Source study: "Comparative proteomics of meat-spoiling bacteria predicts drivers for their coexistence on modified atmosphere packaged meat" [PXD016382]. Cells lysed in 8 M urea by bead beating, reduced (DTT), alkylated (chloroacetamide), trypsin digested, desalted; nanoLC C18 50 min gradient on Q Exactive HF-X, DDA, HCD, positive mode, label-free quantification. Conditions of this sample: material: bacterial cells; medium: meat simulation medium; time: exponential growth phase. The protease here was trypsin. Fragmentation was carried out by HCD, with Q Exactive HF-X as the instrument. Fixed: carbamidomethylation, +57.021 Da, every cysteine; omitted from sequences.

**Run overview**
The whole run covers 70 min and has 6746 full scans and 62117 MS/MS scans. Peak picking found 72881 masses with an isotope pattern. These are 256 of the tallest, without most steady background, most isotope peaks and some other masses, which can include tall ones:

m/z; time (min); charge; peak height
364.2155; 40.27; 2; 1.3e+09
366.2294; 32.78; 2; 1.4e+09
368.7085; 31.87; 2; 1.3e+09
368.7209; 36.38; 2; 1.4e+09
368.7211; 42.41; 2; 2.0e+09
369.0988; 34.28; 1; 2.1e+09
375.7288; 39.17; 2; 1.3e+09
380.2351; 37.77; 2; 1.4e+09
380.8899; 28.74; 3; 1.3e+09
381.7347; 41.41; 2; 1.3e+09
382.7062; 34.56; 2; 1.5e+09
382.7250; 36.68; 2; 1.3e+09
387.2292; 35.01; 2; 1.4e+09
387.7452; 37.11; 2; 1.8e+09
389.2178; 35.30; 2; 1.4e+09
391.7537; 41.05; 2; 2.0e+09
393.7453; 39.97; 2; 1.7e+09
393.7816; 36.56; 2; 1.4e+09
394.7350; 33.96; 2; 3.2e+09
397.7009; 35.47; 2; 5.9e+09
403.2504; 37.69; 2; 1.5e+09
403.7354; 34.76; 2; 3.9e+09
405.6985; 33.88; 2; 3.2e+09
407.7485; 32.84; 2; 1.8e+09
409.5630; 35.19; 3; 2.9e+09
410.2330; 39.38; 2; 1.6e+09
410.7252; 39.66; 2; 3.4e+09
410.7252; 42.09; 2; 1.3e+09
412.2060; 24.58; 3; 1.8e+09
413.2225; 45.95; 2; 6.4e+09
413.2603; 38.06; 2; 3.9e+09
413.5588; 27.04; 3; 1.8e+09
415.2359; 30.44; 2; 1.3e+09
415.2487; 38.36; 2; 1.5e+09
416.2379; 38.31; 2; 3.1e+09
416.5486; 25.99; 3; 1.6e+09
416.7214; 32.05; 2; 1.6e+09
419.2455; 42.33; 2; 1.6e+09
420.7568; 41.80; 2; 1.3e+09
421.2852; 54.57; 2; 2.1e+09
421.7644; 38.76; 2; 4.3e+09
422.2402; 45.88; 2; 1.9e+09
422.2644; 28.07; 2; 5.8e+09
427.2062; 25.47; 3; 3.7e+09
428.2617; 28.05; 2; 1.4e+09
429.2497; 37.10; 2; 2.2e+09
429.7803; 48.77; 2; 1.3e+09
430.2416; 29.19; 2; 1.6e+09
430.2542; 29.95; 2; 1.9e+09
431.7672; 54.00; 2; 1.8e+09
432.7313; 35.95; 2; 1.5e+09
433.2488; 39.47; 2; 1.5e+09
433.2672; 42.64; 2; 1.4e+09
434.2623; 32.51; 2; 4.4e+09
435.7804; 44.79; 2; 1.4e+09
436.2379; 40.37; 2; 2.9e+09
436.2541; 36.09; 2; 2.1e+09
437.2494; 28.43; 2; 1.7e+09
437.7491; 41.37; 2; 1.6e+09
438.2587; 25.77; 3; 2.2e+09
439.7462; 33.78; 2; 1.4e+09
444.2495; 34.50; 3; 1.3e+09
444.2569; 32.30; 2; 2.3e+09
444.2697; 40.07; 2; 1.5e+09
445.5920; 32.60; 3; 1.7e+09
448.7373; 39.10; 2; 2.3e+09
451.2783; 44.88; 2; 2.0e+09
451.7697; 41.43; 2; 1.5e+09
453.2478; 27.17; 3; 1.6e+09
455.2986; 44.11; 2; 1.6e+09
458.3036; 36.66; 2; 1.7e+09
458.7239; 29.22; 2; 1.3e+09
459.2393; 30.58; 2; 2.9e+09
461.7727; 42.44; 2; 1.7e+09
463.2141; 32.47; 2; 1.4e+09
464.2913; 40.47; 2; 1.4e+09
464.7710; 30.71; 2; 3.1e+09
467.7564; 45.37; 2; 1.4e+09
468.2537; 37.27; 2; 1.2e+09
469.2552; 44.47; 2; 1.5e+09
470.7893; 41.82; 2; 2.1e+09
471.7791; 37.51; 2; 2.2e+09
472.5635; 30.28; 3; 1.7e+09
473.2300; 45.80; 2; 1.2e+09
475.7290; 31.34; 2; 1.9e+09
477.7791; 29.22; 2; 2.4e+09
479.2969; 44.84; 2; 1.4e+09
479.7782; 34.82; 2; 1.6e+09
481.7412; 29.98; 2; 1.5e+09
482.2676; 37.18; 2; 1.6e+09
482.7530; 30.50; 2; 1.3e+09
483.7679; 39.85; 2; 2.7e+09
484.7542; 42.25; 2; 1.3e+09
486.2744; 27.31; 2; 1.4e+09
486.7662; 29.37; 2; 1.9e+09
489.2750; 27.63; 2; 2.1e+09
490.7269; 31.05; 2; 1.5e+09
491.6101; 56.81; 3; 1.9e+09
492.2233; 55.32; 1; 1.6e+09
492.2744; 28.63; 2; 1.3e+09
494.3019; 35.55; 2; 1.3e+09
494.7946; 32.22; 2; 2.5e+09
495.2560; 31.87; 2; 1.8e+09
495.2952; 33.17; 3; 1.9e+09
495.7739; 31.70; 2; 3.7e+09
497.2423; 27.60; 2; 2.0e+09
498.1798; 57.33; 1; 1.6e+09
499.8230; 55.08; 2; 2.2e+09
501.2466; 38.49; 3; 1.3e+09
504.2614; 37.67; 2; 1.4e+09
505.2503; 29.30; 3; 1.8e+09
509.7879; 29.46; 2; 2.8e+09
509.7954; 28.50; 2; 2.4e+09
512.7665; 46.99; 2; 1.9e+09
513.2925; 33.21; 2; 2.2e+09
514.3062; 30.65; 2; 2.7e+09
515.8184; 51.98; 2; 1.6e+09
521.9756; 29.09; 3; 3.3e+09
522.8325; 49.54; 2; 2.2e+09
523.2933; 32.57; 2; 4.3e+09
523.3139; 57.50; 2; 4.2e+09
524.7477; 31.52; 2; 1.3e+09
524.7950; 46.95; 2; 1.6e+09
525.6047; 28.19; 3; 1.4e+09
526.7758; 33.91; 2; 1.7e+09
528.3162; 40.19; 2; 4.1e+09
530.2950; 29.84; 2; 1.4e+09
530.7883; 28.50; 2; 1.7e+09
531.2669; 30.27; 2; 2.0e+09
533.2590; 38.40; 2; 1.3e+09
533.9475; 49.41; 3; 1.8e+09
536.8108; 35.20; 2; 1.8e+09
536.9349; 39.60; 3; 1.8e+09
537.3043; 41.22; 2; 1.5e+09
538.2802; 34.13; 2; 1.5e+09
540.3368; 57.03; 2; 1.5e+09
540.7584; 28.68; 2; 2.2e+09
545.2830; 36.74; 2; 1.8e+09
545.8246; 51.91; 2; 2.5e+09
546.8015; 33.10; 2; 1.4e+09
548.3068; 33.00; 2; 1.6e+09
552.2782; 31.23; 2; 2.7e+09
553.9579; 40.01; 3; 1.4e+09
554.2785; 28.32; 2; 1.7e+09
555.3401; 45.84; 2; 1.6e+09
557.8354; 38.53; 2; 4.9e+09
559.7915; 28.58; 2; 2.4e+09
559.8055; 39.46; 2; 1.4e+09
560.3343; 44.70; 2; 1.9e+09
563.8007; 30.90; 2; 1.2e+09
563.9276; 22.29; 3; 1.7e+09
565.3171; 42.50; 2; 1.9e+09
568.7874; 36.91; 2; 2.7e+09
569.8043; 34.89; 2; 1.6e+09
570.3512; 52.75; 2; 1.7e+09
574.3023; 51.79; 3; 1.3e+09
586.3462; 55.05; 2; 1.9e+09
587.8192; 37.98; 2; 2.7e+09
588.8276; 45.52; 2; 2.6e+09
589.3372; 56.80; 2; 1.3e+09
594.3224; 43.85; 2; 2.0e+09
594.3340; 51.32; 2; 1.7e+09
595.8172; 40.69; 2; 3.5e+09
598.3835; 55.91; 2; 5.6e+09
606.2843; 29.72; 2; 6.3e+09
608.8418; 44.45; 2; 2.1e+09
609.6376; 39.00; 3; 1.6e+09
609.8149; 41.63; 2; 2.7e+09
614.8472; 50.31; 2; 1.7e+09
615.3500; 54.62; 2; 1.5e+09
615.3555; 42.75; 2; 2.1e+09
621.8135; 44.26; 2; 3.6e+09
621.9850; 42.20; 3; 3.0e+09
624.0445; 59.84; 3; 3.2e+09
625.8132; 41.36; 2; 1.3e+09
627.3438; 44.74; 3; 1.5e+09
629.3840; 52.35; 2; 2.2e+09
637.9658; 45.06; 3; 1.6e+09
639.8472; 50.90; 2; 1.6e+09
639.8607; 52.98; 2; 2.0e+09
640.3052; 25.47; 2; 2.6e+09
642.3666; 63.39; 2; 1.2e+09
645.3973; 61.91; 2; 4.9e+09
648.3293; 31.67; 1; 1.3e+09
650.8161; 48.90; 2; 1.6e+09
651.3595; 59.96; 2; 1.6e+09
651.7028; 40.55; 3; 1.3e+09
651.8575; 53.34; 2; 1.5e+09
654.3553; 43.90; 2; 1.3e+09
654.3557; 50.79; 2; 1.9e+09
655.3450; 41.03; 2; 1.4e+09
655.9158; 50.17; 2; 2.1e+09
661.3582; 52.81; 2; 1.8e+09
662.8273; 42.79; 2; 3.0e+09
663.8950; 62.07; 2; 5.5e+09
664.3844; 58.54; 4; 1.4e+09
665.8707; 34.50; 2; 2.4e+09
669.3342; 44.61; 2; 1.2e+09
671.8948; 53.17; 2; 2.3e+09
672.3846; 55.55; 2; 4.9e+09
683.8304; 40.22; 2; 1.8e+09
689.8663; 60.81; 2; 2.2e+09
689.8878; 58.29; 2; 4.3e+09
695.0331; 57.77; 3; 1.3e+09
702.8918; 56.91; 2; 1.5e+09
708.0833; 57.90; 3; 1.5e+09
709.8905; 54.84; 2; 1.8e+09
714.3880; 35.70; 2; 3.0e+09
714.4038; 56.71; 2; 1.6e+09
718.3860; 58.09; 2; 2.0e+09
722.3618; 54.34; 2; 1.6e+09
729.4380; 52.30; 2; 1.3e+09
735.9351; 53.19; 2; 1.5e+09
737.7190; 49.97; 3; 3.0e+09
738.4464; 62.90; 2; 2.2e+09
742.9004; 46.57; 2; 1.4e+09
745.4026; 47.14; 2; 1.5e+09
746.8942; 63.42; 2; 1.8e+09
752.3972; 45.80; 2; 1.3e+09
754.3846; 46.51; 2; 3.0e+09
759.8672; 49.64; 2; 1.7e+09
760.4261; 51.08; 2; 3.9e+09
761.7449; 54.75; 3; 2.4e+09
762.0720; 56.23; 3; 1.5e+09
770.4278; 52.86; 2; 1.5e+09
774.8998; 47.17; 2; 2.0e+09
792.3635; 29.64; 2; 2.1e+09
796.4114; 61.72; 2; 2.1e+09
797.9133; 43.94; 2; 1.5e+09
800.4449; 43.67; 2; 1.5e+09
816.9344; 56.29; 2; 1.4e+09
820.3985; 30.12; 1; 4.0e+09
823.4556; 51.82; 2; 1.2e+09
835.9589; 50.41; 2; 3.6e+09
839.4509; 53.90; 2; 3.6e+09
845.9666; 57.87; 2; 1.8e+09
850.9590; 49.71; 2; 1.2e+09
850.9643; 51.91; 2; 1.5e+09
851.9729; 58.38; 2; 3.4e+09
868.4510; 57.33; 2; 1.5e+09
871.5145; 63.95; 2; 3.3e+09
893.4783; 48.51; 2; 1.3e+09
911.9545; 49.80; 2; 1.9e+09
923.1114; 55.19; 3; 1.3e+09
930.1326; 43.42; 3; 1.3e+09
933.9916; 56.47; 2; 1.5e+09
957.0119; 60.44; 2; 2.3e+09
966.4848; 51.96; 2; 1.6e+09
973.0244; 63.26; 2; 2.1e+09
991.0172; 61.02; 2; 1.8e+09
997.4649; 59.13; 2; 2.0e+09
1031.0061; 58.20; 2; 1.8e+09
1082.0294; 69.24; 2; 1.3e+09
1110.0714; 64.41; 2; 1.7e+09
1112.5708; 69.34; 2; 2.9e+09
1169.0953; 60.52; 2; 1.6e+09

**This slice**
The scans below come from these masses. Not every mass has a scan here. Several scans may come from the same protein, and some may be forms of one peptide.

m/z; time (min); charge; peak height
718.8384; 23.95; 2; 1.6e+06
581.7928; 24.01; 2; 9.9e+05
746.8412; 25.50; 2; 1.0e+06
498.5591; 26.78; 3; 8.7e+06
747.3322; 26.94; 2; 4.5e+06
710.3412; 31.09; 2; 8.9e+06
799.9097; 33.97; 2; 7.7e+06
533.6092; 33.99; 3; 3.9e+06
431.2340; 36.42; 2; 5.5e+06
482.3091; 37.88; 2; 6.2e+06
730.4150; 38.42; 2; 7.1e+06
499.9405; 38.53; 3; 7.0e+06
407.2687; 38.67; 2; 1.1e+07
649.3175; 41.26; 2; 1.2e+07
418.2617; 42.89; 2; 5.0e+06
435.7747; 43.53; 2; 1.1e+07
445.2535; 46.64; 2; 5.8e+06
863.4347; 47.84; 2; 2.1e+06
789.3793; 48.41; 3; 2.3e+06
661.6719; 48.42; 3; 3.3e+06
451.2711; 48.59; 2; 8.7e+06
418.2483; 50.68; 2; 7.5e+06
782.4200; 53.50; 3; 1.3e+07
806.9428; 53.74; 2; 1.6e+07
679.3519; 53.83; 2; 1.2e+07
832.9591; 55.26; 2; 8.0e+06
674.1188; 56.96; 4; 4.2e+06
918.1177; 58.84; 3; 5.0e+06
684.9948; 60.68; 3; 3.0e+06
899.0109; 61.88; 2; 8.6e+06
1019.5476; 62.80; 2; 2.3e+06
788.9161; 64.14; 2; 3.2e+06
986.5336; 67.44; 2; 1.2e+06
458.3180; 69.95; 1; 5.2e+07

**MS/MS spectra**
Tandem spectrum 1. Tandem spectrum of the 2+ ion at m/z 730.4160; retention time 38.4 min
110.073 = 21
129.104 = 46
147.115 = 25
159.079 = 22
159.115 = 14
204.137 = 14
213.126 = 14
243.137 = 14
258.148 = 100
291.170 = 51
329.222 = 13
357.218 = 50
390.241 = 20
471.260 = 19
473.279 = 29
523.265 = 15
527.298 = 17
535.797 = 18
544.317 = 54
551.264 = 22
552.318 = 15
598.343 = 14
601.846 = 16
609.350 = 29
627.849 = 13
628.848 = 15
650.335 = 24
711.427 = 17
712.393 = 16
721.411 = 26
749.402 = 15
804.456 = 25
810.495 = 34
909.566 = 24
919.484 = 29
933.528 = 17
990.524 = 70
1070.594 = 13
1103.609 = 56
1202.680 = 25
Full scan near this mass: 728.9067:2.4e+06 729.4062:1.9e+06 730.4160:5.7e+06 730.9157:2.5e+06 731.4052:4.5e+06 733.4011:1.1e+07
Ions assigned:
- 129.104: y1-H2O
- 147.115: y1
- 159.079: b2
- 243.137: int EL
- 258.148: b3
- 329.222: a4
- 357.218: b4
- 601.846: y11²⁺
- 721.411: parent-H2O²⁺
- 804.456: y7
- 919.484: y8
- 990.524: y9
- 1103.609: y10
- 1202.680: y11
First choice: SAVVLADGTEELKK
Assignment confidence: 99%
Protein: ATP-dependent helicase/nuclease subunit A (addA, A0A7Z8G4J8)

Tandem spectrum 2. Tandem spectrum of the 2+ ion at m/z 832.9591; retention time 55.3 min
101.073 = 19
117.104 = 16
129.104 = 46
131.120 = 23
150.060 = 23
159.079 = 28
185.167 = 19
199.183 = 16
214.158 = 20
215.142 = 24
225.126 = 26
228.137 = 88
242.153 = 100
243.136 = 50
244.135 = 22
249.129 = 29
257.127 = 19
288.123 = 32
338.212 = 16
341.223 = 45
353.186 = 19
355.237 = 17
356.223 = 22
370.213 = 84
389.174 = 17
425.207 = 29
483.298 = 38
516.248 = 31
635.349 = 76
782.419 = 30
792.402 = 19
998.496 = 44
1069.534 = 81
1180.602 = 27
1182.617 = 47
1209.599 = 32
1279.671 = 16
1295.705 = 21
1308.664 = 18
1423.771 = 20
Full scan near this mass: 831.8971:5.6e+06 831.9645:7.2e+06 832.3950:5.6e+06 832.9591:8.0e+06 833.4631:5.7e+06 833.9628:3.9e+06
Ions assigned:
- 101.073: immonium Q
- 129.104: y1-H2O
- 159.079: int AS
- 214.158: a2
- 225.126: b2-NH3
- 242.153: b2
- 244.135: y2-H2O
- 257.127: int QQ
- 288.123: int ASE
- 353.186: b3-NH3
- 355.237: int QLI
- 370.213: b3
- 425.207: y3
- 483.298: b4
- 635.349: y5
- 782.419: y6
- 998.496: y8
- 1069.534: y9
- 1182.617: y10
- 1295.705: y11
- 1423.771: y12
First choice: IQQLIASEFPIYDK
Assignment confidence: 99%
Protein: ATP-dependent helicase/nuclease subunit A (addA, A0A7Z8G4J8)

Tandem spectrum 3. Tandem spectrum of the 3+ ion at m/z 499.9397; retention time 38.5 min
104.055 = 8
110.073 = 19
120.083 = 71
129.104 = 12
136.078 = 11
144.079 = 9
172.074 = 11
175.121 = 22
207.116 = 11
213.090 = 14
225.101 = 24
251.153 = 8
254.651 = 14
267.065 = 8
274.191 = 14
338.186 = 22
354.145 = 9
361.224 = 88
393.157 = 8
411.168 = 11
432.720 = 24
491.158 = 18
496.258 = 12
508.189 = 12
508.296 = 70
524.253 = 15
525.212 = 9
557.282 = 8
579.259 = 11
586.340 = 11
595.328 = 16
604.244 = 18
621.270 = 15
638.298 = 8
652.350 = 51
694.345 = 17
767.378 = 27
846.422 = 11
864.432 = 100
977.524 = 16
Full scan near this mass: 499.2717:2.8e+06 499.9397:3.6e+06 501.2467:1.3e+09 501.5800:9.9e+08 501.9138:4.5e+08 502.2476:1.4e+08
Ions assigned:
- 104.055: immonium M
- 175.121: y1
- 496.258: b9-H2O²⁺
- 586.340: y5
First choice: MNNDLPVKPLNSR
Assignment confidence: 60%
Protein: ATP-dependent helicase/nuclease subunit A (addA, A0A7Z8G4J8), if the peptide is right

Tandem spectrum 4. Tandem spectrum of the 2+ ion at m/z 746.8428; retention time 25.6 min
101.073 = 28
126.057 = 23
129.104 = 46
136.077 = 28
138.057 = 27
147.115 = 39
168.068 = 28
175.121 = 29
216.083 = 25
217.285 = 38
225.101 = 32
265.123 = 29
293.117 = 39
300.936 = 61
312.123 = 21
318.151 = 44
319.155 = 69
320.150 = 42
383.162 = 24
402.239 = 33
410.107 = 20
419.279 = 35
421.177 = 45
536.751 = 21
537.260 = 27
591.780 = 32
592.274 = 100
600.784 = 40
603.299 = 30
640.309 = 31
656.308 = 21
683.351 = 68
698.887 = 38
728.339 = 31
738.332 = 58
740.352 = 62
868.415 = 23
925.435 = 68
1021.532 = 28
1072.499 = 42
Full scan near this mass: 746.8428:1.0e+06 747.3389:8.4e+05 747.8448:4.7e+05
Ions assigned:
- 101.073: immonium Q
- 136.077: immonium Y
- 175.121: y1
- 265.123: a2
- 293.117: b2
- 421.177: b3
- 536.751: y9²⁺
- 591.780: y10-H2O²⁺
- 592.274: y10-NH3²⁺
- 600.784: y10²⁺
- 656.308: y11-H2O²⁺
- 738.332: parent-NH3²⁺
- 740.352: y6
- 868.415: y7
- 925.435: y8
- 1072.499: y9
First choice: YEQFGQHQNGER
Assignment confidence: 99%
Protein: ATP-dependent helicase/nuclease subunit A (addA, A0A7Z8G4J8)

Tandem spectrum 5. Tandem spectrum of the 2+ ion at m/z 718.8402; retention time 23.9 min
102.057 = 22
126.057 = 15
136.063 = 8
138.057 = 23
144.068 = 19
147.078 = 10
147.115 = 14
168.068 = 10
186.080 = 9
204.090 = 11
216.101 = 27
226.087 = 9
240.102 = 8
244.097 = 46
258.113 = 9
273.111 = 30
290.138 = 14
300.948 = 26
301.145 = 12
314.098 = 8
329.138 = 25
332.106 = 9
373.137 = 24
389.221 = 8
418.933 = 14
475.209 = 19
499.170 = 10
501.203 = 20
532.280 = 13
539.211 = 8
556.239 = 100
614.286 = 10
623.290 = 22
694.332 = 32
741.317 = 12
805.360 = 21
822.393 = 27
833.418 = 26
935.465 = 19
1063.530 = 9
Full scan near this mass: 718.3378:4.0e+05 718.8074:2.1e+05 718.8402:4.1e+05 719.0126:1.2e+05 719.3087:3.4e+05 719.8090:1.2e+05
Ions assigned:
- 102.057: immonium E
- 147.115: y1
- 216.101: a2
- 226.087: b2-H2O
- 244.097: b2
- 373.137: b3
- 389.221: y3
- 501.203: b4
- 532.280: y9²⁺
- 614.286: b5
- 623.290: y5
- 694.332: y6
- 805.360: y7-NH3
- 822.393: y7
- 935.465: y8
- 1063.530: y9
First choice: NEEQIQASM[Oxidation]NQK picked at isotope +1
Assignment confidence: 99%
Protein: ATP-dependent helicase/nuclease subunit A (addA, A0A7Z8G4J8)

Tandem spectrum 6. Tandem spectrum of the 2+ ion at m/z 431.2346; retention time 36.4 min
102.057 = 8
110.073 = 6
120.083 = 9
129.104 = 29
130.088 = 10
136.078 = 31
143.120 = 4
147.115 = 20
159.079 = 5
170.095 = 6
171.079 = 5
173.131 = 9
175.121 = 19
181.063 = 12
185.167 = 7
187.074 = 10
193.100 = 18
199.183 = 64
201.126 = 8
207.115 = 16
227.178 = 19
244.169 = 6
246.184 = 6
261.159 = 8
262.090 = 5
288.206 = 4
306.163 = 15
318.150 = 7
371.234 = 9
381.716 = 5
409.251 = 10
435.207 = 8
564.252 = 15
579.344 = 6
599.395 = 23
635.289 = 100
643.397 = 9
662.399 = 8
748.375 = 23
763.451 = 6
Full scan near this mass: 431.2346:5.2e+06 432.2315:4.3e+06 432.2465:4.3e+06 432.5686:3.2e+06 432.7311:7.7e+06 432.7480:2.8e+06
Ions assigned:
- 102.057: immonium E
- 175.121: y1
- 199.183: a2
- 227.178: b2
- 306.163: y2
- 318.150: y5²⁺
- 409.251: b4-H2O
- 435.207: y3
- 564.252: y4
- 635.289: y5
- 748.375: y6
First choice: LLAEEMR
Assignment confidence: 95%
Protein: ATP-dependent helicase/nuclease subunit A (addA, A0A7Z8G4J8)

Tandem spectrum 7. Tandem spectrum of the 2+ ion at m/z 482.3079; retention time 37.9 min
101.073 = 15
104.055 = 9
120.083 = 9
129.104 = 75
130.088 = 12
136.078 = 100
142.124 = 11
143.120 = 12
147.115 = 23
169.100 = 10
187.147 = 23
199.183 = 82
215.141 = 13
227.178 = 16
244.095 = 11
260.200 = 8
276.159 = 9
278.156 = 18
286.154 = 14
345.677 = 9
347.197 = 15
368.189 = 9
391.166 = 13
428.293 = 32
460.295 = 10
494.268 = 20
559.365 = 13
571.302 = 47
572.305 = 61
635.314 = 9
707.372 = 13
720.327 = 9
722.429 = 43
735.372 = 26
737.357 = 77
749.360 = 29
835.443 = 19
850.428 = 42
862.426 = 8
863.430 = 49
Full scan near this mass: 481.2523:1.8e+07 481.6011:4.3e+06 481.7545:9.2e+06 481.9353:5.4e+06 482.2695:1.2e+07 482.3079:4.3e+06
Ions assigned:
- 136.078: immonium Y
- 460.295: y4
- 559.365: y5
- 722.429: y6
First choice: KLYVALTR
Assignment confidence: 65%
Protein: ATP-dependent helicase/nuclease subunit A (addA, A0A7Z8G4J8), if the peptide is right

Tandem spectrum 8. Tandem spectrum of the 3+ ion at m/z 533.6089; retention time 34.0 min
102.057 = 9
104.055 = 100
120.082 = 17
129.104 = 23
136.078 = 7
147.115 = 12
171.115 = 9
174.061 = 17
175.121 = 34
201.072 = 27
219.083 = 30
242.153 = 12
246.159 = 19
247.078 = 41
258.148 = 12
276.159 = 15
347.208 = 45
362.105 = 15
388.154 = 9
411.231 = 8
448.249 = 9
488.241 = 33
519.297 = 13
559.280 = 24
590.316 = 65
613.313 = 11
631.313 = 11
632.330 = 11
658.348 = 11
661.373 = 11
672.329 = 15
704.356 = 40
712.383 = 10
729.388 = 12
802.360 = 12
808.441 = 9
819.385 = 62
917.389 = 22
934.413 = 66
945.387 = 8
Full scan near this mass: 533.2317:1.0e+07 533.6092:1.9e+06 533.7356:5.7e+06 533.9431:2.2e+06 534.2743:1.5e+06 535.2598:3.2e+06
Ions assigned:
- 102.057: immonium E
- 129.104: y1-H2O
- 147.115: y1
- 258.148: y2-H2O
- 276.159: y2
- 488.241: y4
- 559.280: y5
- 658.348: y6
- 672.329: b6
- 729.388: y7
First choice: DKDLAEPTAVAPDEK
Assignment confidence: 90%
Protein: ATP-dependent helicase/nuclease subunit A (addA, A0A7Z8G4J8)
Another precursor seems to contribute: MDDNGWTAR (2+), giving y1 175.121, y2 246.159, b2 247.078, y3 347.208, b3 362.105, y5 590.316, y6 704.356, y7 819.385, y8 934.413

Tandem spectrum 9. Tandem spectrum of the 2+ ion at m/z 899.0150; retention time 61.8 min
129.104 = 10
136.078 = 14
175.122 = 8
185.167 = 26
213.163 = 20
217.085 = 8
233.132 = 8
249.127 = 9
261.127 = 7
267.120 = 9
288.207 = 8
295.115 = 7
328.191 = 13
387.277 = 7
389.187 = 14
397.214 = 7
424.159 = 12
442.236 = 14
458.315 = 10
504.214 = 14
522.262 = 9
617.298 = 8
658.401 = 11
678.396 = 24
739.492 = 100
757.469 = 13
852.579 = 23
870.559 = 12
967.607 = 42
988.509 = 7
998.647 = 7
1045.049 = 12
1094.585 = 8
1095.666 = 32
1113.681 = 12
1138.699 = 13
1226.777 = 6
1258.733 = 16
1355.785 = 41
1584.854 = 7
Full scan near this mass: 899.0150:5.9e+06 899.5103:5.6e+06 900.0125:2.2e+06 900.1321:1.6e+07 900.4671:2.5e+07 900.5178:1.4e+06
Ions assigned:
- 136.078: immonium Y
- 175.122: y1
- 185.167: a2
- 213.163: b2
- 233.132: int PY-CO
- 261.127: int PY
- 288.207: y2
- 328.191: b3
- 387.277: y3
- 389.187: int PYQ
- 442.236: b4
- 458.315: y4
- 504.214: int PYQD
- 522.262: b5-NH3
- 617.298: int PYQDI
- 678.396: y12²⁺
- 739.492: y7
- 852.579: y8
- 967.607: y9
- 1095.666: y10
- 1258.733: y11
- 1355.785: y12
- 1584.854: y14
First choice: VIDNPYQDIPLAAVLR
Assignment confidence: 99%
Protein: ATP-dependent helicase/nuclease subunit A (addA, A0A7Z8G4J8)

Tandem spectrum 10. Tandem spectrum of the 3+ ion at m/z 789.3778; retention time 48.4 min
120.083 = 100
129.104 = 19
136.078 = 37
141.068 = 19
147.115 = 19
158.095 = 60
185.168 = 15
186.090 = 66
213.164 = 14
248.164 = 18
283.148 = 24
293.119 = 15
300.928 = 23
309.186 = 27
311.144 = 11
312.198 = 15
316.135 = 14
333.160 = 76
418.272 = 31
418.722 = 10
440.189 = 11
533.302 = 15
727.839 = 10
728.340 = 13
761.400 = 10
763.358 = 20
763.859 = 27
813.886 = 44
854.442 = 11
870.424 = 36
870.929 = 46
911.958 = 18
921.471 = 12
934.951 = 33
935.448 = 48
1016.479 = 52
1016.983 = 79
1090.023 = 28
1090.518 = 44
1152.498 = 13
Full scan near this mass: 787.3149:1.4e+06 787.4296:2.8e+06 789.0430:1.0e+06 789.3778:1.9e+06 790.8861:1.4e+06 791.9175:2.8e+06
Ions assigned:
- 120.083: immonium F
- 129.104: y1-H2O
- 136.078: immonium Y
- 147.115: y1
- 158.095: a2
- 186.090: b2
- 248.164: y2
- 283.148: int FY-CO
- 293.119: int YE
- 311.144: int FY
- 316.135: b3-NH3
- 333.160: b3
- 418.272: y4
- 440.189: int FYE
- 533.302: y5
- 727.839: y13²⁺
- 728.340: y13²⁺ iso1
- 763.358: y14²⁺
- 763.859: y14²⁺ iso1
- 813.886: y15²⁺
- 870.424: y16²⁺
- 870.929: y16²⁺ iso1
- 934.951: y17²⁺
- 935.448: y17²⁺ iso1
- 1016.479: y18²⁺
- 1016.983: y18²⁺ iso1
- 1090.023: y19²⁺
- 1090.518: y10
First choice: NAFYELTANYSGDRNDDGLTK picked at isotope +2
Assignment confidence: 99%
Protein: ATP-dependent helicase/nuclease subunit A (addA, A0A7Z8G4J8)

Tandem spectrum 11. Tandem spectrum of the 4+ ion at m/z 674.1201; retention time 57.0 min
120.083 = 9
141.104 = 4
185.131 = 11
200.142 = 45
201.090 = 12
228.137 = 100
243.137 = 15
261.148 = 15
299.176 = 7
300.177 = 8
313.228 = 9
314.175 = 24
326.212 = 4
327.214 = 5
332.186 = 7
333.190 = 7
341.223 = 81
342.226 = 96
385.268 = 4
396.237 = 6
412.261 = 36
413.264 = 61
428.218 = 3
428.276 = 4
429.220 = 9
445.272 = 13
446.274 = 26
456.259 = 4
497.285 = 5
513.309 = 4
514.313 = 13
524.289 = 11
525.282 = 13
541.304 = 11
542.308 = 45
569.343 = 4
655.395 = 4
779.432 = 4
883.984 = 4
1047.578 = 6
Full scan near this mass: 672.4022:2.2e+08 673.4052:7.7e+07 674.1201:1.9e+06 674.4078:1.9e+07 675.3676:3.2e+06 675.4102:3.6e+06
Ions assigned: -
First choice: no reliable match

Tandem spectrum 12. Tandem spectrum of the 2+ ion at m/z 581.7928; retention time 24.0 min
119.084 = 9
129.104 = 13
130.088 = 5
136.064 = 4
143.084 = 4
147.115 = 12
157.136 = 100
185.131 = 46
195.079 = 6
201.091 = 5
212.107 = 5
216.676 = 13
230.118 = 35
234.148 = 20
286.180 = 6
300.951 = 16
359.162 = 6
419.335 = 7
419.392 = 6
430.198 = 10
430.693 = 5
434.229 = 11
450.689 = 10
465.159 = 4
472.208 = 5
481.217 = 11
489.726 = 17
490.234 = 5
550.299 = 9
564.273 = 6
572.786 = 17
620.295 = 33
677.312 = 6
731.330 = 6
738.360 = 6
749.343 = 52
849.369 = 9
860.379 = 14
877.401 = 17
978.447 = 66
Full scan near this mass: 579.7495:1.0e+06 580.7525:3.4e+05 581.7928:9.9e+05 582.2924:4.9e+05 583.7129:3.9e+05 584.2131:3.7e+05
Ions assigned:
- 129.104: y1-H2O
- 130.088: y1-NH3
- 147.115: y1
- 157.136: a2
- 185.131: b2
- 201.091: int EA
- 212.107: int TQ-H2O
- 230.118: int TQ
- 234.148: y2
- 286.180: b3
- 359.162: int TQE
- 430.198: y8-H2O²⁺
- 430.693: y8-NH3²⁺
- 434.229: y4
- 481.217: y9-NH3²⁺
- 489.726: y9²⁺
- 572.786: parent-H2O²⁺
- 620.295: y6
- 731.330: y7-H2O
- 749.343: y7
- 860.379: y8-NH3
- 877.401: y8
- 978.447: y9
First choice: AITQEGEAESK
Assignment confidence: 99%
Protein: a variant or close relative of ATP-dependent helicase/nuclease subunit A (addA, A0A7Z8G4J8)

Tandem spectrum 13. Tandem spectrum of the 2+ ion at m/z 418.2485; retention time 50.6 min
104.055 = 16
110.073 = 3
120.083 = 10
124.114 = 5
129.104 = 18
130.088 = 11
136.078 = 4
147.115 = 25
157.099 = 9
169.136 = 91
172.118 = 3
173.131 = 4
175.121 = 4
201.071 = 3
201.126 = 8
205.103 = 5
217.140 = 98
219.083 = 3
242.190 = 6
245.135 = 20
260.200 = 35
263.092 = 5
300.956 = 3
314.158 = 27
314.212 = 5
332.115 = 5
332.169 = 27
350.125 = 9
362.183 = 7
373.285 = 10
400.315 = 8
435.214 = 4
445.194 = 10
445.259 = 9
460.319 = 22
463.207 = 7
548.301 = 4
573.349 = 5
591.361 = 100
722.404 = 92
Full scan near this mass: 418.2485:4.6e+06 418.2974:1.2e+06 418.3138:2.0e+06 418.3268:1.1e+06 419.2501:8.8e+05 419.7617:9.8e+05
Ions assigned:
- 104.055: immonium M
- 129.104: y1-H2O
- 130.088: y1-NH3
- 147.115: y1
- 173.131: int SL-CO
- 201.071: int MS-H2O
- 201.126: int SL
- 217.140: a2
- 219.083: int MS
- 242.190: y2-H2O
- 245.135: b2
- 260.200: y2
- 263.092: int MM
- 314.158: int MSL-H2O
- 314.212: int SLL
- 332.115: int MMS-H2O
- 332.169: int MSL
- 350.125: int MMS
- 373.285: y3
- 435.214: a4
- 460.319: y4
- 463.207: b4
- 573.349: y5-H2O
- 591.361: y5
- 722.404: y6
First choice: IMMSLLK
Assignment confidence: 99%
Protein: ATP-dependent helicase/nuclease subunit A (addA, A0A7Z8G4J8)

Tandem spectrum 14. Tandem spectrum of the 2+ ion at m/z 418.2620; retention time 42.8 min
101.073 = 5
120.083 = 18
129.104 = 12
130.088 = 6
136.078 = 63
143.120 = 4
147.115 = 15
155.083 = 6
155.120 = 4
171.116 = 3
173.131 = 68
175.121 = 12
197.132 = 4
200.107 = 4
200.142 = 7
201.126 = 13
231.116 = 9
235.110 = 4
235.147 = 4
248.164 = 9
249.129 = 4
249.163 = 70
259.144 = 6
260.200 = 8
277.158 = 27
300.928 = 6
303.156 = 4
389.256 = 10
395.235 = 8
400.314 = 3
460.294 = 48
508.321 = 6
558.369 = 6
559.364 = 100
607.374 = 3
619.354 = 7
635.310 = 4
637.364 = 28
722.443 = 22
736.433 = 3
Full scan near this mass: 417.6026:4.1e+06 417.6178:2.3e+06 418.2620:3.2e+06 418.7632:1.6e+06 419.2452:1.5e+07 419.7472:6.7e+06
Ions assigned:
- 136.078: immonium Y
- 143.120: int VA-CO
- 171.116: int VA
- 175.121: y1
- 249.163: a2
- 259.144: b2-H2O
- 277.158: b2
- 389.256: y3
- 460.294: y4
- 559.364: y5
First choice: LYVALTR
Assignment confidence: 90%
Protein: ATP-dependent helicase/nuclease subunit A (addA, A0A7Z8G4J8)
Another precursor seems to contribute: TVELFTK (2+), giving y1 147.115, b2 201.126, y2 248.164, y3 395.235, y4 508.321, y5 637.364, y6 736.433

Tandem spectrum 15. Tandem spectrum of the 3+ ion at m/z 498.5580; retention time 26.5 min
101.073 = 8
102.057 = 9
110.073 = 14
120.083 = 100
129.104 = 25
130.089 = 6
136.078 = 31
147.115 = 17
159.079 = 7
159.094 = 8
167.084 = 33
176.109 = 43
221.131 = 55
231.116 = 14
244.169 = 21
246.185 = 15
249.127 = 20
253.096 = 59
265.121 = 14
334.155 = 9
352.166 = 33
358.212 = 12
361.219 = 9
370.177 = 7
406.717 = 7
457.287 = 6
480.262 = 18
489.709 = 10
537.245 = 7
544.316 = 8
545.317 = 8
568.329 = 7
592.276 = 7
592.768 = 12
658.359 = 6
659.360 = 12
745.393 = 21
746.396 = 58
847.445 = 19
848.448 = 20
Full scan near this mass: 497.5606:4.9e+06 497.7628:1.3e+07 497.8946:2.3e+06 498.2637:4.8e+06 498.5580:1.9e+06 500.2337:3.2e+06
Ions assigned:
- 110.073: immonium H
- 120.083: immonium F
- 136.078: immonium Y
- 265.121: a2
- 537.245: y9²⁺
- 592.276: y10-H2O²⁺
- 592.768: y10-NH3²⁺
First choice: YEQFGQHQN[Deamidated]GER
Assignment confidence: 30%
Protein: ATP-dependent helicase/nuclease subunit A (addA, A0A7Z8G4J8), if the peptide is right

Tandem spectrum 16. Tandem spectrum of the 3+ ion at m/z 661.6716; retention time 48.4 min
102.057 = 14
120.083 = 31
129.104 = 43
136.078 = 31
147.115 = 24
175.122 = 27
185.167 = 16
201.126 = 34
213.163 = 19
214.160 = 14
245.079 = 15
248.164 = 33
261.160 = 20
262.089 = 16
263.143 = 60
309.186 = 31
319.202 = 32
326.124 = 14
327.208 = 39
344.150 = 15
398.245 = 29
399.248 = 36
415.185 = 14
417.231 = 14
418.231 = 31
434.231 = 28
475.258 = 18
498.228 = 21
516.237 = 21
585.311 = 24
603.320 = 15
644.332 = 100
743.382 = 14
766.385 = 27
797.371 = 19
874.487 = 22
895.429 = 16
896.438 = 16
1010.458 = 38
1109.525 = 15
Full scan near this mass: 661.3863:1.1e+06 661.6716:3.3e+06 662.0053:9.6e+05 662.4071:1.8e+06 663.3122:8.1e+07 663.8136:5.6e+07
Ions assigned:
- 102.057: a1
- 120.083: immonium F
- 129.104: y1-H2O
- 136.078: immonium Y
- 147.115: y1
- 261.160: y2
- 344.150: int VDE
- 475.258: y4
- 585.311: y5-H2O
- 603.320: y5
- 743.382: b6-H2O
- 766.385: y6
- 874.487: b7
- 895.429: y7
- 896.438: y7 iso1
- 1010.458: y8
- 1109.525: y9
First choice: EKFQEVLVDEYQDVNK
Assignment confidence: 99%
Protein: ATP-dependent helicase/nuclease subunit A (addA, A0A7Z8G4J8)

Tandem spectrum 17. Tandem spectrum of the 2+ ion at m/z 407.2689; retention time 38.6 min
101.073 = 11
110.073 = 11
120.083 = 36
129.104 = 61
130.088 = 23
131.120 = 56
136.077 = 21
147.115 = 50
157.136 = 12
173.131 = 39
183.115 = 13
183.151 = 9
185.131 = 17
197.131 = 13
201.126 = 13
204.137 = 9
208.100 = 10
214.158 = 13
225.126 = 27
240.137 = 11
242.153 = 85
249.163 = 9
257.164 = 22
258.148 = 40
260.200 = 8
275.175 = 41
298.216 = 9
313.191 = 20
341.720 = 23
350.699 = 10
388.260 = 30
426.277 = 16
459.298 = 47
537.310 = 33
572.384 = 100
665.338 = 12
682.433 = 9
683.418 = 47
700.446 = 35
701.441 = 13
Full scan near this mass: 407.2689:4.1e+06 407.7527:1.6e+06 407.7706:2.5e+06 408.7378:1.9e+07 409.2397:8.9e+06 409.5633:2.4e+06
Ions assigned:
- 101.073: immonium Q
- 129.104: y1-H2O
- 130.088: y1-NH3
- 147.115: y1
- 157.136: int IA-CO
- 185.131: int IA
- 214.158: a2
- 225.126: b2-NH3
- 242.153: b2
- 257.164: y2-H2O
- 258.148: y2-NH3
- 275.175: y2
- 298.216: int IAI
- 313.191: int QIA
- 388.260: y3
- 426.277: b4
- 459.298: y4
- 572.384: y5
- 683.418: y6-NH3
- 700.446: y6
First choice: IQIAIQK
Assignment confidence: 95%
Protein: ATP-dependent helicase/nuclease subunit A (addA, A0A7Z8G4J8)

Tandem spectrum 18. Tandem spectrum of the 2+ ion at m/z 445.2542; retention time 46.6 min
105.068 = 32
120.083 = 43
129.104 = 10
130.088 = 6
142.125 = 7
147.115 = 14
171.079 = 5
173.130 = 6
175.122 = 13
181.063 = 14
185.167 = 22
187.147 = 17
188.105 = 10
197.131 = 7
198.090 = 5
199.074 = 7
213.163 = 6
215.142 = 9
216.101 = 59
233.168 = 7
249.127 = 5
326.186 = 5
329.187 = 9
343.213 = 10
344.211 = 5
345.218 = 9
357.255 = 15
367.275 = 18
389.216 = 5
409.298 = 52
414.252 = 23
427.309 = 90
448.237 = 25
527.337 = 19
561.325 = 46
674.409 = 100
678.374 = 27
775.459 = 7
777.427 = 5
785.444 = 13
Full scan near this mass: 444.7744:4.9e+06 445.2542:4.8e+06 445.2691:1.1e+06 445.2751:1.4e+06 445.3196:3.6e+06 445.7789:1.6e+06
Ions assigned:
- 175.122: y1
- 188.105: a2
- 198.090: b2-H2O
- 199.074: b2-NH3
- 216.101: b2
- 329.187: b3
- 448.237: y3
- 561.325: y4
- 674.409: y5
- 785.444: y6-NH3
First choice: SQLLSWR
Assignment confidence: 70%
Protein: ATP-dependent helicase/nuclease subunit A (addA, A0A7Z8G4J8), if the peptide is right
Another precursor seems to contribute: LTFLAPAR (2+), giving b2 215.142, y3 343.213, y4 414.252, y5 527.337, y7 775.459

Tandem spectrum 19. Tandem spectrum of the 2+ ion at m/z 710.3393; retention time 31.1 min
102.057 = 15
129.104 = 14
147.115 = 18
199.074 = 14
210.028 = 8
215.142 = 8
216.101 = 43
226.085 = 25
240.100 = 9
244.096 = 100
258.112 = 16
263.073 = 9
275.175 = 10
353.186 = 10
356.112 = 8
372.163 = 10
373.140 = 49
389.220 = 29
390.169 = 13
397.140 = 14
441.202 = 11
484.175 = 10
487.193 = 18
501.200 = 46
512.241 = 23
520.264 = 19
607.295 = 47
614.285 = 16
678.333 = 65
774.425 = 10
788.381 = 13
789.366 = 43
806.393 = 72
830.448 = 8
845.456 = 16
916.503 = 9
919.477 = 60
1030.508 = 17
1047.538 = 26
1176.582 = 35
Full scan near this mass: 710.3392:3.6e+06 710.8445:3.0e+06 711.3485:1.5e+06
Ions assigned:
- 102.057: immonium E
- 129.104: y1-H2O
- 147.115: y1
- 216.101: a2
- 226.085: b2-H2O
- 240.100: int EQ-H2O
- 244.096: b2
- 258.112: int EQ
- 275.175: y2
- 356.112: b3-NH3
- 373.140: b3
- 389.220: y3
- 484.175: b4-NH3
- 501.200: b4
- 520.264: y4
- 607.295: y5
- 614.285: b5
- 678.333: y6
- 788.381: y7-H2O
- 789.366: y7-NH3
- 806.393: y7
- 919.477: y8
- 1030.508: y9-NH3
- 1047.538: y9
- 1176.582: y10
First choice: NEEQIQASMNQK
Assignment confidence: 99%
Protein: ATP-dependent helicase/nuclease subunit A (addA, A0A7Z8G4J8)

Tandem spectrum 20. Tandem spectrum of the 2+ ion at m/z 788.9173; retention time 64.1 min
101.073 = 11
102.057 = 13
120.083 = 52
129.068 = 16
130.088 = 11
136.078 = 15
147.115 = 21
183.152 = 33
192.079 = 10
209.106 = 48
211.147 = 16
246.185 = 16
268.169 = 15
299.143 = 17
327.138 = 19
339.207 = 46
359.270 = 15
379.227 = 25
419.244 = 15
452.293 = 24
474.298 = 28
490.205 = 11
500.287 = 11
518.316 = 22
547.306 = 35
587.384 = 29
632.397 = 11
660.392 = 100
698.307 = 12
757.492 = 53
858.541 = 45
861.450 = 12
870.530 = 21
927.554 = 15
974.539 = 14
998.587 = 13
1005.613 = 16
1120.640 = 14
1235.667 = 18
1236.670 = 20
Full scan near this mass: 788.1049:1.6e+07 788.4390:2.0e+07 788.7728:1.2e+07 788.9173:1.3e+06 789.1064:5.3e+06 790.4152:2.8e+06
Ions assigned:
- 120.083: immonium F
- 136.078: immonium Y
- 299.143: a2
- 327.138: b2
- 490.205: b3
- 518.316: y4
- 861.450: y7
- 974.539: y8
First choice: YYYLIDLDPVFR
Assignment confidence: 90%
Protein: ATP-dependent helicase/nuclease subunit A (addA, A0A7Z8G4J8)

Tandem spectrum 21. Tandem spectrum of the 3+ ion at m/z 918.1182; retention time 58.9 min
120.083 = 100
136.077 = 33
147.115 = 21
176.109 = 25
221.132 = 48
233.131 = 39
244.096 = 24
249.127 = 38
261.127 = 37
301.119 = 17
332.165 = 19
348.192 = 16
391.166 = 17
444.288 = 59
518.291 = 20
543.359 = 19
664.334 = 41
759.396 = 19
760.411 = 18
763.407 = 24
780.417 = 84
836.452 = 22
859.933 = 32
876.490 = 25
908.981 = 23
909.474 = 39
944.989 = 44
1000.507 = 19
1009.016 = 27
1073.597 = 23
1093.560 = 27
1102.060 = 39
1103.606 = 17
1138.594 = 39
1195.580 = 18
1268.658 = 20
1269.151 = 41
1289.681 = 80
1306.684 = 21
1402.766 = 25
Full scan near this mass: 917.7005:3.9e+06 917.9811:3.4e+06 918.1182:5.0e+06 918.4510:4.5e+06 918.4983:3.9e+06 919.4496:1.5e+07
Ions assigned:
- 120.083: immonium F
- 136.077: immonium Y
- 147.115: y1
- 221.132: a2
- 249.127: b2
- 301.119: int DGQ
- 348.192: y4
- 664.334: y8
- 763.407: y9
- 859.933: y17²⁺
- 876.490: y10
- 909.474: y18²⁺
- 944.989: y19²⁺
- 1000.507: y20-NH3²⁺
- 1009.016: y20²⁺
- 1102.060: y21²⁺
First choice: FTDGQWQAVYEEGHNILVSASAGSGK picked at isotope +1
Assignment confidence: 90%
Protein: ATP-dependent helicase/nuclease subunit A (addA, A0A7Z8G4J8)

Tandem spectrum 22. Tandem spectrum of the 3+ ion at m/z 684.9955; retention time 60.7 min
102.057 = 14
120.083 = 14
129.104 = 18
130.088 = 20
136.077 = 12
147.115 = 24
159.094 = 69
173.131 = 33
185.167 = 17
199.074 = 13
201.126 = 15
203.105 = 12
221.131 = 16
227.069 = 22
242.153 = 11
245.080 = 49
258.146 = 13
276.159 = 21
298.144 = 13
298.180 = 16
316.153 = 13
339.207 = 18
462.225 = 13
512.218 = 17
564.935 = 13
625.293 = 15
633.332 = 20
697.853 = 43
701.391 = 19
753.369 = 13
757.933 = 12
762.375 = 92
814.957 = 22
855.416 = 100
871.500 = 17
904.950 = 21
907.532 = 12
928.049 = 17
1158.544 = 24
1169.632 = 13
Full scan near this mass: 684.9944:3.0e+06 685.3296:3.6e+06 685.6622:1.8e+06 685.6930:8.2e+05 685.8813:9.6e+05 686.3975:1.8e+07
Ions assigned:
- 102.057: a1
- 129.104: y1-H2O
- 130.088: y1-NH3
- 136.077: immonium Y
- 147.115: y1
- 159.094: immonium W
- 203.105: y3²⁺
- 227.069: b2-H2O
- 245.080: b2
- 258.146: y2-H2O
- 276.159: y2
- 316.153: a3
- 462.225: y4
- 512.218: b4-H2O
- 625.293: y5
- 633.332: y10²⁺
- 697.853: y11²⁺
- 753.369: y12-H2O²⁺
- 762.375: y12²⁺
- 855.416: y13²⁺
- 904.950: y14²⁺
First choice: EDVWEELREELYGEEK
Assignment confidence: 99%
Protein: ATP-dependent helicase/nuclease subunit A (addA, A0A7Z8G4J8)

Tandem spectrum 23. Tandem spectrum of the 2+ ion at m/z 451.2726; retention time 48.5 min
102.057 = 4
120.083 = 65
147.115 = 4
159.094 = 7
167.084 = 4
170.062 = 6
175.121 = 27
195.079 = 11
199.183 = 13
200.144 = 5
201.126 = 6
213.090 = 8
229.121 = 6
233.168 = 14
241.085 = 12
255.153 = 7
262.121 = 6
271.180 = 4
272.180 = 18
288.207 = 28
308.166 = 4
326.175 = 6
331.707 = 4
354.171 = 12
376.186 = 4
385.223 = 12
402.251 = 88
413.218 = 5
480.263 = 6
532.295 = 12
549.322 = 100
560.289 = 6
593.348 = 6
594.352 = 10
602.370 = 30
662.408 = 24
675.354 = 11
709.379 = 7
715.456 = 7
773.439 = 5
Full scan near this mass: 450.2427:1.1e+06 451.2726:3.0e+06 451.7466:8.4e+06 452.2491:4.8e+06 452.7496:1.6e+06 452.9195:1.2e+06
Ions assigned:
- 159.094: immonium W
- 175.121: y1
- 272.180: a2
- 602.370: y6
- 715.456: y7
First choice: WIGSALVR
Assignment confidence: 90%
Protein: ATP-dependent helicase/nuclease subunit A (addA, A0A7Z8G4J8)

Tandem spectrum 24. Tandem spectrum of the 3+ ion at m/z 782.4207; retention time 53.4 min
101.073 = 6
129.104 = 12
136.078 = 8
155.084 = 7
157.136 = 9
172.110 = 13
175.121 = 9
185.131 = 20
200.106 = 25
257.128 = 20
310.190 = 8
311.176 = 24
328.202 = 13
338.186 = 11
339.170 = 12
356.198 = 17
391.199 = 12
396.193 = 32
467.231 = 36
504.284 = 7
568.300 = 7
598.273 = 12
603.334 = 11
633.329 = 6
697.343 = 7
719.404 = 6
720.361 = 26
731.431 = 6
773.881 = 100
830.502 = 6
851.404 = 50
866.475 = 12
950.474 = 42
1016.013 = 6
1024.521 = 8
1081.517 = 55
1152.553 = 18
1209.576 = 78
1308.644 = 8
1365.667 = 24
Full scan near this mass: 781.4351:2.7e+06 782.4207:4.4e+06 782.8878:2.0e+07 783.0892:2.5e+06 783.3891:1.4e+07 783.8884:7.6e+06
Ions assigned:
- 136.078: immonium Y
- 157.136: a2
- 185.131: b2
- 719.404: y6
- 866.475: y7
- 1016.013: y17-NH3²⁺
- 1024.521: y17²⁺
First choice: LAIPIHVNDTQNYFQTTEIK
Assignment confidence: 60%
Protein: ATP-dependent helicase/nuclease subunit A (addA, A0A7Z8G4J8), if the peptide is right

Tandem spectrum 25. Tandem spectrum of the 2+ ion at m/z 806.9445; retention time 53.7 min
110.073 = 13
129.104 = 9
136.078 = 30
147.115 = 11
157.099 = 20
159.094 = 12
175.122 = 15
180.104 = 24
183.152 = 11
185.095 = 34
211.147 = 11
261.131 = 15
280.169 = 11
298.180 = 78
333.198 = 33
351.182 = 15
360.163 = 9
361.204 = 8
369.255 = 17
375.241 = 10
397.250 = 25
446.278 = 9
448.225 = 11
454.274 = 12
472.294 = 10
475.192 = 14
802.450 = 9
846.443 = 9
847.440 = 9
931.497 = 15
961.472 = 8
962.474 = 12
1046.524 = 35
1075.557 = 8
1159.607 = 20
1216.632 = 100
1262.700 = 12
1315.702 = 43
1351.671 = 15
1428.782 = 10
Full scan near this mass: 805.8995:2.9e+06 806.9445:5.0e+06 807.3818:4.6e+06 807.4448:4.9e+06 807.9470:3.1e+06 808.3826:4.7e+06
Ions assigned:
- 157.099: a2
- 175.122: y1
- 183.152: int PI-CO
- 185.095: b2
- 211.147: int PI
- 280.169: b3-H2O
- 298.180: b3
- 369.255: a4
- 375.241: y3
- 397.250: b4
- 446.278: y4
- 454.274: b5
- 802.450: y7
- 931.497: y8
- 1046.524: y9
- 1159.607: y10
- 1216.632: y11
- 1315.702: y12
- 1428.782: y13
First choice: SPIVGLDENELASIR
Assignment confidence: 99%
Protein: ATP-dependent helicase/nuclease subunit A (addA, A0A7Z8G4J8)

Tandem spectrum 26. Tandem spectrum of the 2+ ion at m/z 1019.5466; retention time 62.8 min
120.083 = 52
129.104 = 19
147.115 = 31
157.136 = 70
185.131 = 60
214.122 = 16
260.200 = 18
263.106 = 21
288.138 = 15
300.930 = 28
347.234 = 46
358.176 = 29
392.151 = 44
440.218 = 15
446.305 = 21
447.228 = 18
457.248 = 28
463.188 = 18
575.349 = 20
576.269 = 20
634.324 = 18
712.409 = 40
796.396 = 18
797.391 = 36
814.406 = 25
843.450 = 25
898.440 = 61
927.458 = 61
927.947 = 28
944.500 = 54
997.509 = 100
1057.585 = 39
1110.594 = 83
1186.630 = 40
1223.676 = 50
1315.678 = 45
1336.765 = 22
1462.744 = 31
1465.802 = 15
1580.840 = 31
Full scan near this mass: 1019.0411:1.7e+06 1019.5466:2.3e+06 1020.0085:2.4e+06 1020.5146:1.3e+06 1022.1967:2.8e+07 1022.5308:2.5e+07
Ions assigned:
- 358.176: b4
- 440.218: b5-NH3
- 457.248: b5
- 634.324: y6
- 796.396: b8-H2O
- 797.391: y7
- 814.406: b8
- 898.440: y8
- 997.509: y9
- 1110.594: y10
- 1223.676: y11
- 1336.765: y12
- 1465.802: y13
- 1580.840: y14
First choice: SGVNVDELLIVTYTESAAR picked at isotope +1
Assignment confidence: 99%
Protein: ATP-dependent helicase/nuclease subunit A (addA, A0A7Z8G4J8)

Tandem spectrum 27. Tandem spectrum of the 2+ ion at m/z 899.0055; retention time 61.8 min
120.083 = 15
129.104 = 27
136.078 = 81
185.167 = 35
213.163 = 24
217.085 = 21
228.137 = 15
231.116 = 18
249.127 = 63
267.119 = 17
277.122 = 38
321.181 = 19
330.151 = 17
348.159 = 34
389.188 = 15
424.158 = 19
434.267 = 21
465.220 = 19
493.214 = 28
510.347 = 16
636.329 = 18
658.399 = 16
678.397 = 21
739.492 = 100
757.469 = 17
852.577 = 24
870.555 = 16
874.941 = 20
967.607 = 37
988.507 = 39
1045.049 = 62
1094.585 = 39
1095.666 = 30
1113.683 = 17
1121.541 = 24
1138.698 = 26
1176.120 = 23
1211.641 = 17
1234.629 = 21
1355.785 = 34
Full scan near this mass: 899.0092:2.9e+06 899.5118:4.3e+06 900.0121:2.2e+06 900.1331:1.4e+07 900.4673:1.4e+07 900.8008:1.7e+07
The same precursor as scan 9 and at about the same time. The peaks in common include that scan's b2, y7, y8, y9, y10, y12 and y12²⁺.
Ions assigned:
- 136.078: immonium Y
- 185.167: a2
- 213.163: b2
- 389.188: int PYQ
- 678.397: y12²⁺
- 739.492: y7
- 852.577: y8
- 967.607: y9
- 1095.666: y10
- 1355.785: y12
First choice: VIDNPYQDIPLAAVLR
Assignment confidence: 90%
Protein: ATP-dependent helicase/nuclease subunit A (addA, A0A7Z8G4J8)

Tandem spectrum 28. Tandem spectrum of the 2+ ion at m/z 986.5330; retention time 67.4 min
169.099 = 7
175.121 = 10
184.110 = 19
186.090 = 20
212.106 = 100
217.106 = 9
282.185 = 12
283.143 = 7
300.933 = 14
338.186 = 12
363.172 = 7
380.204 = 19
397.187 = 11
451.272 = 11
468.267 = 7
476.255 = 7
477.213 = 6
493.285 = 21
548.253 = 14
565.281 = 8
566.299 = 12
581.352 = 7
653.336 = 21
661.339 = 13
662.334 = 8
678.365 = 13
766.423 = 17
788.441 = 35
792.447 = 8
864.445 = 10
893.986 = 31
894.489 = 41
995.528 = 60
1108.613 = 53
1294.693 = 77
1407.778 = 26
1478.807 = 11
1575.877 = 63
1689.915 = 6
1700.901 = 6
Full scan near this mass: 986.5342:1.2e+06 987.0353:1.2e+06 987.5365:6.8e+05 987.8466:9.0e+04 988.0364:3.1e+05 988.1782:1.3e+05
Ions assigned:
- 169.099: int PA
- 175.121: y1
- 184.110: int NP-CO
- 186.090: b2
- 212.106: int NP
- 282.185: int PAL
- 283.143: b3
- 338.186: y2
- 397.187: b4
- 451.272: y3
- 468.267: int PALW
- 477.213: b5-NH3
- 493.285: int PNPAL
- 548.253: b6-NH3
- 565.281: b6
- 566.299: y4
- 581.352: int PALWL
- 653.336: y5
- 661.339: b7-NH3
- 678.365: b7
- 766.423: y6
- 788.441: y13²⁺
- 864.445: b8
- 893.986: y15²⁺
- 894.489: y7
- 995.528: y8
- 1108.613: y9
- 1294.693: y10
- 1407.778: y11
- 1478.807: y12
- 1575.877: y13
- 1689.915: y14
First choice: ANPNPALWLTQLSDLYR
Assignment confidence: 99%
Protein: ATP-dependent helicase/nuclease subunit A (addA, A0A7Z8G4J8)

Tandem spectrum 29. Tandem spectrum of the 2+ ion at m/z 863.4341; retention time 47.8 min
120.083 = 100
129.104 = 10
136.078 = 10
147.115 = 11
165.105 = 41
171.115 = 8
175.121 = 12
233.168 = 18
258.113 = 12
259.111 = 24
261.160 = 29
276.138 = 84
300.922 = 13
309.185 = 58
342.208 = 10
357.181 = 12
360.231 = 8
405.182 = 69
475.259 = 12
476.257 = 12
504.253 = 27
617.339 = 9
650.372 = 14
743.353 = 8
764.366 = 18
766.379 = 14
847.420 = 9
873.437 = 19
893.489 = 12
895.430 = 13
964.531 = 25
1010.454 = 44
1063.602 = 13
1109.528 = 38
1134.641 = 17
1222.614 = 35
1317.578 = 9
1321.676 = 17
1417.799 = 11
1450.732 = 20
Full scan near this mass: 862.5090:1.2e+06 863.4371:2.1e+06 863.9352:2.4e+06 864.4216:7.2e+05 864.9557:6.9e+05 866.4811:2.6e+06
Relative to scan 16, this peptide measures about 257.14 Da lighter. Recurring here: that scan's y1, y2, y4, y6, y7, y8 and y9. Moved by the same mass: that scan's b7 to 617.339 (b5 here).
Ions assigned:
- 120.083: immonium F
- 129.104: y1-H2O
- 136.078: immonium Y
- 147.115: y1
- 258.113: int QE
- 259.111: b2-NH3
- 261.160: y2
- 276.138: b2
- 342.208: int EVL
- 357.181: int QEV
- 360.231: y3
- 405.182: b3
- 475.259: y4
- 476.257: a4
- 504.253: b4
- 617.339: b5
- 766.379: y6
- 895.430: y7
- 1010.454: y8
- 1109.528: y9
- 1222.614: y10
- 1321.676: y11
- 1450.732: y12
First choice: FQEVLVDEYQDVNK
Assignment confidence: 99%
Protein: ATP-dependent helicase/nuclease subunit A (addA, A0A7Z8G4J8)

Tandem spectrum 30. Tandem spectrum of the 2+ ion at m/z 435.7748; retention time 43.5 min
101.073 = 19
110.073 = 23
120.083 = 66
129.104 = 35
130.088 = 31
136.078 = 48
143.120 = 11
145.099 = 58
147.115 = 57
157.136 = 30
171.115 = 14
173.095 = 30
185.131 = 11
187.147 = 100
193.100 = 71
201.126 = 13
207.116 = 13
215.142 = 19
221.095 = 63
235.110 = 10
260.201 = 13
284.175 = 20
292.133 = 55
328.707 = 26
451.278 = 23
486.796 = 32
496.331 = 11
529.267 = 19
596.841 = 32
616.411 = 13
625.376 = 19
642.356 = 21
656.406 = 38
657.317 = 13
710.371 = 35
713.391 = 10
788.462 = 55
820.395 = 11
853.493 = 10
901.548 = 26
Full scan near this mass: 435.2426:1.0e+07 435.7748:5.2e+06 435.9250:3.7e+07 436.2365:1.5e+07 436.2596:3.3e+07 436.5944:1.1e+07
Ions assigned:
- 129.104: y1-H2O
- 130.088: y1-NH3
- 147.115: y1
- 187.147: a2
- 215.142: b2
- 260.201: y2
- 328.707: y6²⁺
- 656.406: y6
First choice: TLPEVALK
Assignment confidence: 90%
Protein: ATP-dependent helicase/nuclease subunit A (addA, A0A7Z8G4J8)

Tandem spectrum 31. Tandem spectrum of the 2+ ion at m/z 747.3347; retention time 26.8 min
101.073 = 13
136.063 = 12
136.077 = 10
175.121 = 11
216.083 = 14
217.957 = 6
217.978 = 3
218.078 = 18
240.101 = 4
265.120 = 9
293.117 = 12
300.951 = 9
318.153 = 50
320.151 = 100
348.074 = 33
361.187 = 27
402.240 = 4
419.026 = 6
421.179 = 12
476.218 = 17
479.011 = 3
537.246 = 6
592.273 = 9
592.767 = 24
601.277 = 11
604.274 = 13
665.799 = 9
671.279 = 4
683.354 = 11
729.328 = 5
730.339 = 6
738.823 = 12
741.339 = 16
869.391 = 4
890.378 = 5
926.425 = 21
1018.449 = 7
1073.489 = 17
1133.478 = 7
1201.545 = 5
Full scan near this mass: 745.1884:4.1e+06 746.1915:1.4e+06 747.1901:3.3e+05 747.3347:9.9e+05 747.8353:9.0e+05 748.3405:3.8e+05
Against scan 4, the neutral mass is about 0.98 Da heavier. Recurring here: that scan's b2, b3 and y1. Moved by the same mass, divided by the ion's charge: scan 4's y6 to 741.339, y7 to 869.391, y8 to 926.425, y9 to 1073.489, y9²⁺ to 537.246.
Ions assigned:
- 101.073: immonium Q
- 136.077: immonium Y
- 175.121: y1
- 265.120: a2
- 293.117: b2
- 361.187: y3
- 421.179: b3
- 476.218: y4
- 537.246: y9²⁺
- 592.273: y10-H2O²⁺
- 592.767: y10-NH3²⁺
- 601.277: y10²⁺
- 604.274: y5
- 665.799: y11²⁺
- 738.823: parent-NH3²⁺
- 741.339: y6
- 869.391: y7
- 890.378: b7
- 926.425: y8
- 1018.449: b8
- 1073.489: y9
- 1133.478: b9
- 1201.545: y10
First choice: YEQFGQHQN[Deamidated]GER
Assignment confidence: 99%
Protein: ATP-dependent helicase/nuclease subunit A (addA, A0A7Z8G4J8)

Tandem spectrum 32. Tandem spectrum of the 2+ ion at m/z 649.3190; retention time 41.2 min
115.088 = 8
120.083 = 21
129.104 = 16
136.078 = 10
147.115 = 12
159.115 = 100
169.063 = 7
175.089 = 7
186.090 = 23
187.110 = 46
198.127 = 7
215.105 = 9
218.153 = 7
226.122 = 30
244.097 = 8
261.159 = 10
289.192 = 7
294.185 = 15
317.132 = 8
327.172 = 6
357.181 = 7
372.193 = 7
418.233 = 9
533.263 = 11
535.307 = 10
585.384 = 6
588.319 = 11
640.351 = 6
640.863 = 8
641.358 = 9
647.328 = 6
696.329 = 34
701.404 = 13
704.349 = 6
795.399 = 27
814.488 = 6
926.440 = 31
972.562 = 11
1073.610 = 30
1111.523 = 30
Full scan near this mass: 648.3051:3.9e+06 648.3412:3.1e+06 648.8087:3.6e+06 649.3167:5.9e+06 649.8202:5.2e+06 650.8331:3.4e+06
Ions assigned:
- 129.104: y1-H2O
- 136.078: immonium Y
- 147.115: y1
- 159.115: a2
- 186.090: int GQ
- 187.110: b2
- 218.153: y2
- 226.122: b3-H2O
- 289.192: y3
- 317.132: int GQM
- 372.193: b4
- 418.233: y4
- 533.263: y5
- 696.329: y6
- 795.399: y7
- 926.440: y8
- 1111.523: y10
First choice: SVGQMVYDEAAK
Assignment confidence: 99%
Protein: ATP-dependent helicase/nuclease subunit A (addA, A0A7Z8G4J8)

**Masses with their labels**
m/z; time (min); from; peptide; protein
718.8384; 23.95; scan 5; NEEQIQASM[Oxidation]NQK picked at isotope +1; addA
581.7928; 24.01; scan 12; AITQEGEAESK; a variant or close relative of addA
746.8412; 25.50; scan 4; YEQFGQHQNGER; addA
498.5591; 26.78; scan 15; YEQFGQHQN[Deamidated]GER (only a guess); addA, if the peptide is right
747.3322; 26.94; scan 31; YEQFGQHQN[Deamidated]GER; addA
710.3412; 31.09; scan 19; NEEQIQASMNQK; addA
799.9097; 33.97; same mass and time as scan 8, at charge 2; DKDLAEPTAVAPDEK; addA
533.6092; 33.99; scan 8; DKDLAEPTAVAPDEK; addA
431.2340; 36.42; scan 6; LLAEEMR; addA
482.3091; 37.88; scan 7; KLYVALTR (uncertain); addA, if the peptide is right
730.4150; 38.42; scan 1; SAVVLADGTEELKK; addA
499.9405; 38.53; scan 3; MNNDLPVKPLNSR (uncertain); addA, if the peptide is right
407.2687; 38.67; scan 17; IQIAIQK; addA
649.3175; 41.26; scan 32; SVGQMVYDEAAK; addA
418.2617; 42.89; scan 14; LYVALTR; addA
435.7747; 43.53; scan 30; TLPEVALK; addA
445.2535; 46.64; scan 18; SQLLSWR (uncertain); addA, if the peptide is right
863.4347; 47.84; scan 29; FQEVLVDEYQDVNK; addA
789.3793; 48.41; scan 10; NAFYELTANYSGDRNDDGLTK picked at isotope +2; addA
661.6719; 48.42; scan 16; EKFQEVLVDEYQDVNK; addA
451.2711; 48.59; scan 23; WIGSALVR; addA
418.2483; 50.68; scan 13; IMMSLLK; addA
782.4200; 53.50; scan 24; LAIPIHVNDTQNYFQTTEIK (uncertain); addA, if the peptide is right
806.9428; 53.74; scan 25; SPIVGLDENELASIR; addA
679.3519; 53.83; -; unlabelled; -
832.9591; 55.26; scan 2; IQQLIASEFPIYDK; addA
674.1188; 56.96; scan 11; unlabelled; -
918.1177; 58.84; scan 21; FTDGQWQAVYEEGHNILVSASAGSGK picked at isotope +1; addA
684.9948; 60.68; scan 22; EDVWEELREELYGEEK; addA
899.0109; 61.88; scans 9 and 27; VIDNPYQDIPLAAVLR; addA
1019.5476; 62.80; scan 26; SGVNVDELLIVTYTESAAR picked at isotope +1; addA
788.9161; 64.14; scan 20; YYYLIDLDPVFR; addA
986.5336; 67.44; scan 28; ANPNPALWLTQLSDLYR; addA
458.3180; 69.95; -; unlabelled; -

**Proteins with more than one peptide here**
- Scans 1, 2, 4, 5, 6, 8, 9, 10, 12, 13, 14, 16, 17, 19, 20, 21, 22, 23, 25, 26, 27, 28, 29, 30, 31 and 32: 23 peptides of ATP-dependent helicase/nuclease subunit A (addA, A0A7Z8G4J8) or of its close relatives. Scans 3, 7, 15, 18 and 24 may belong here too.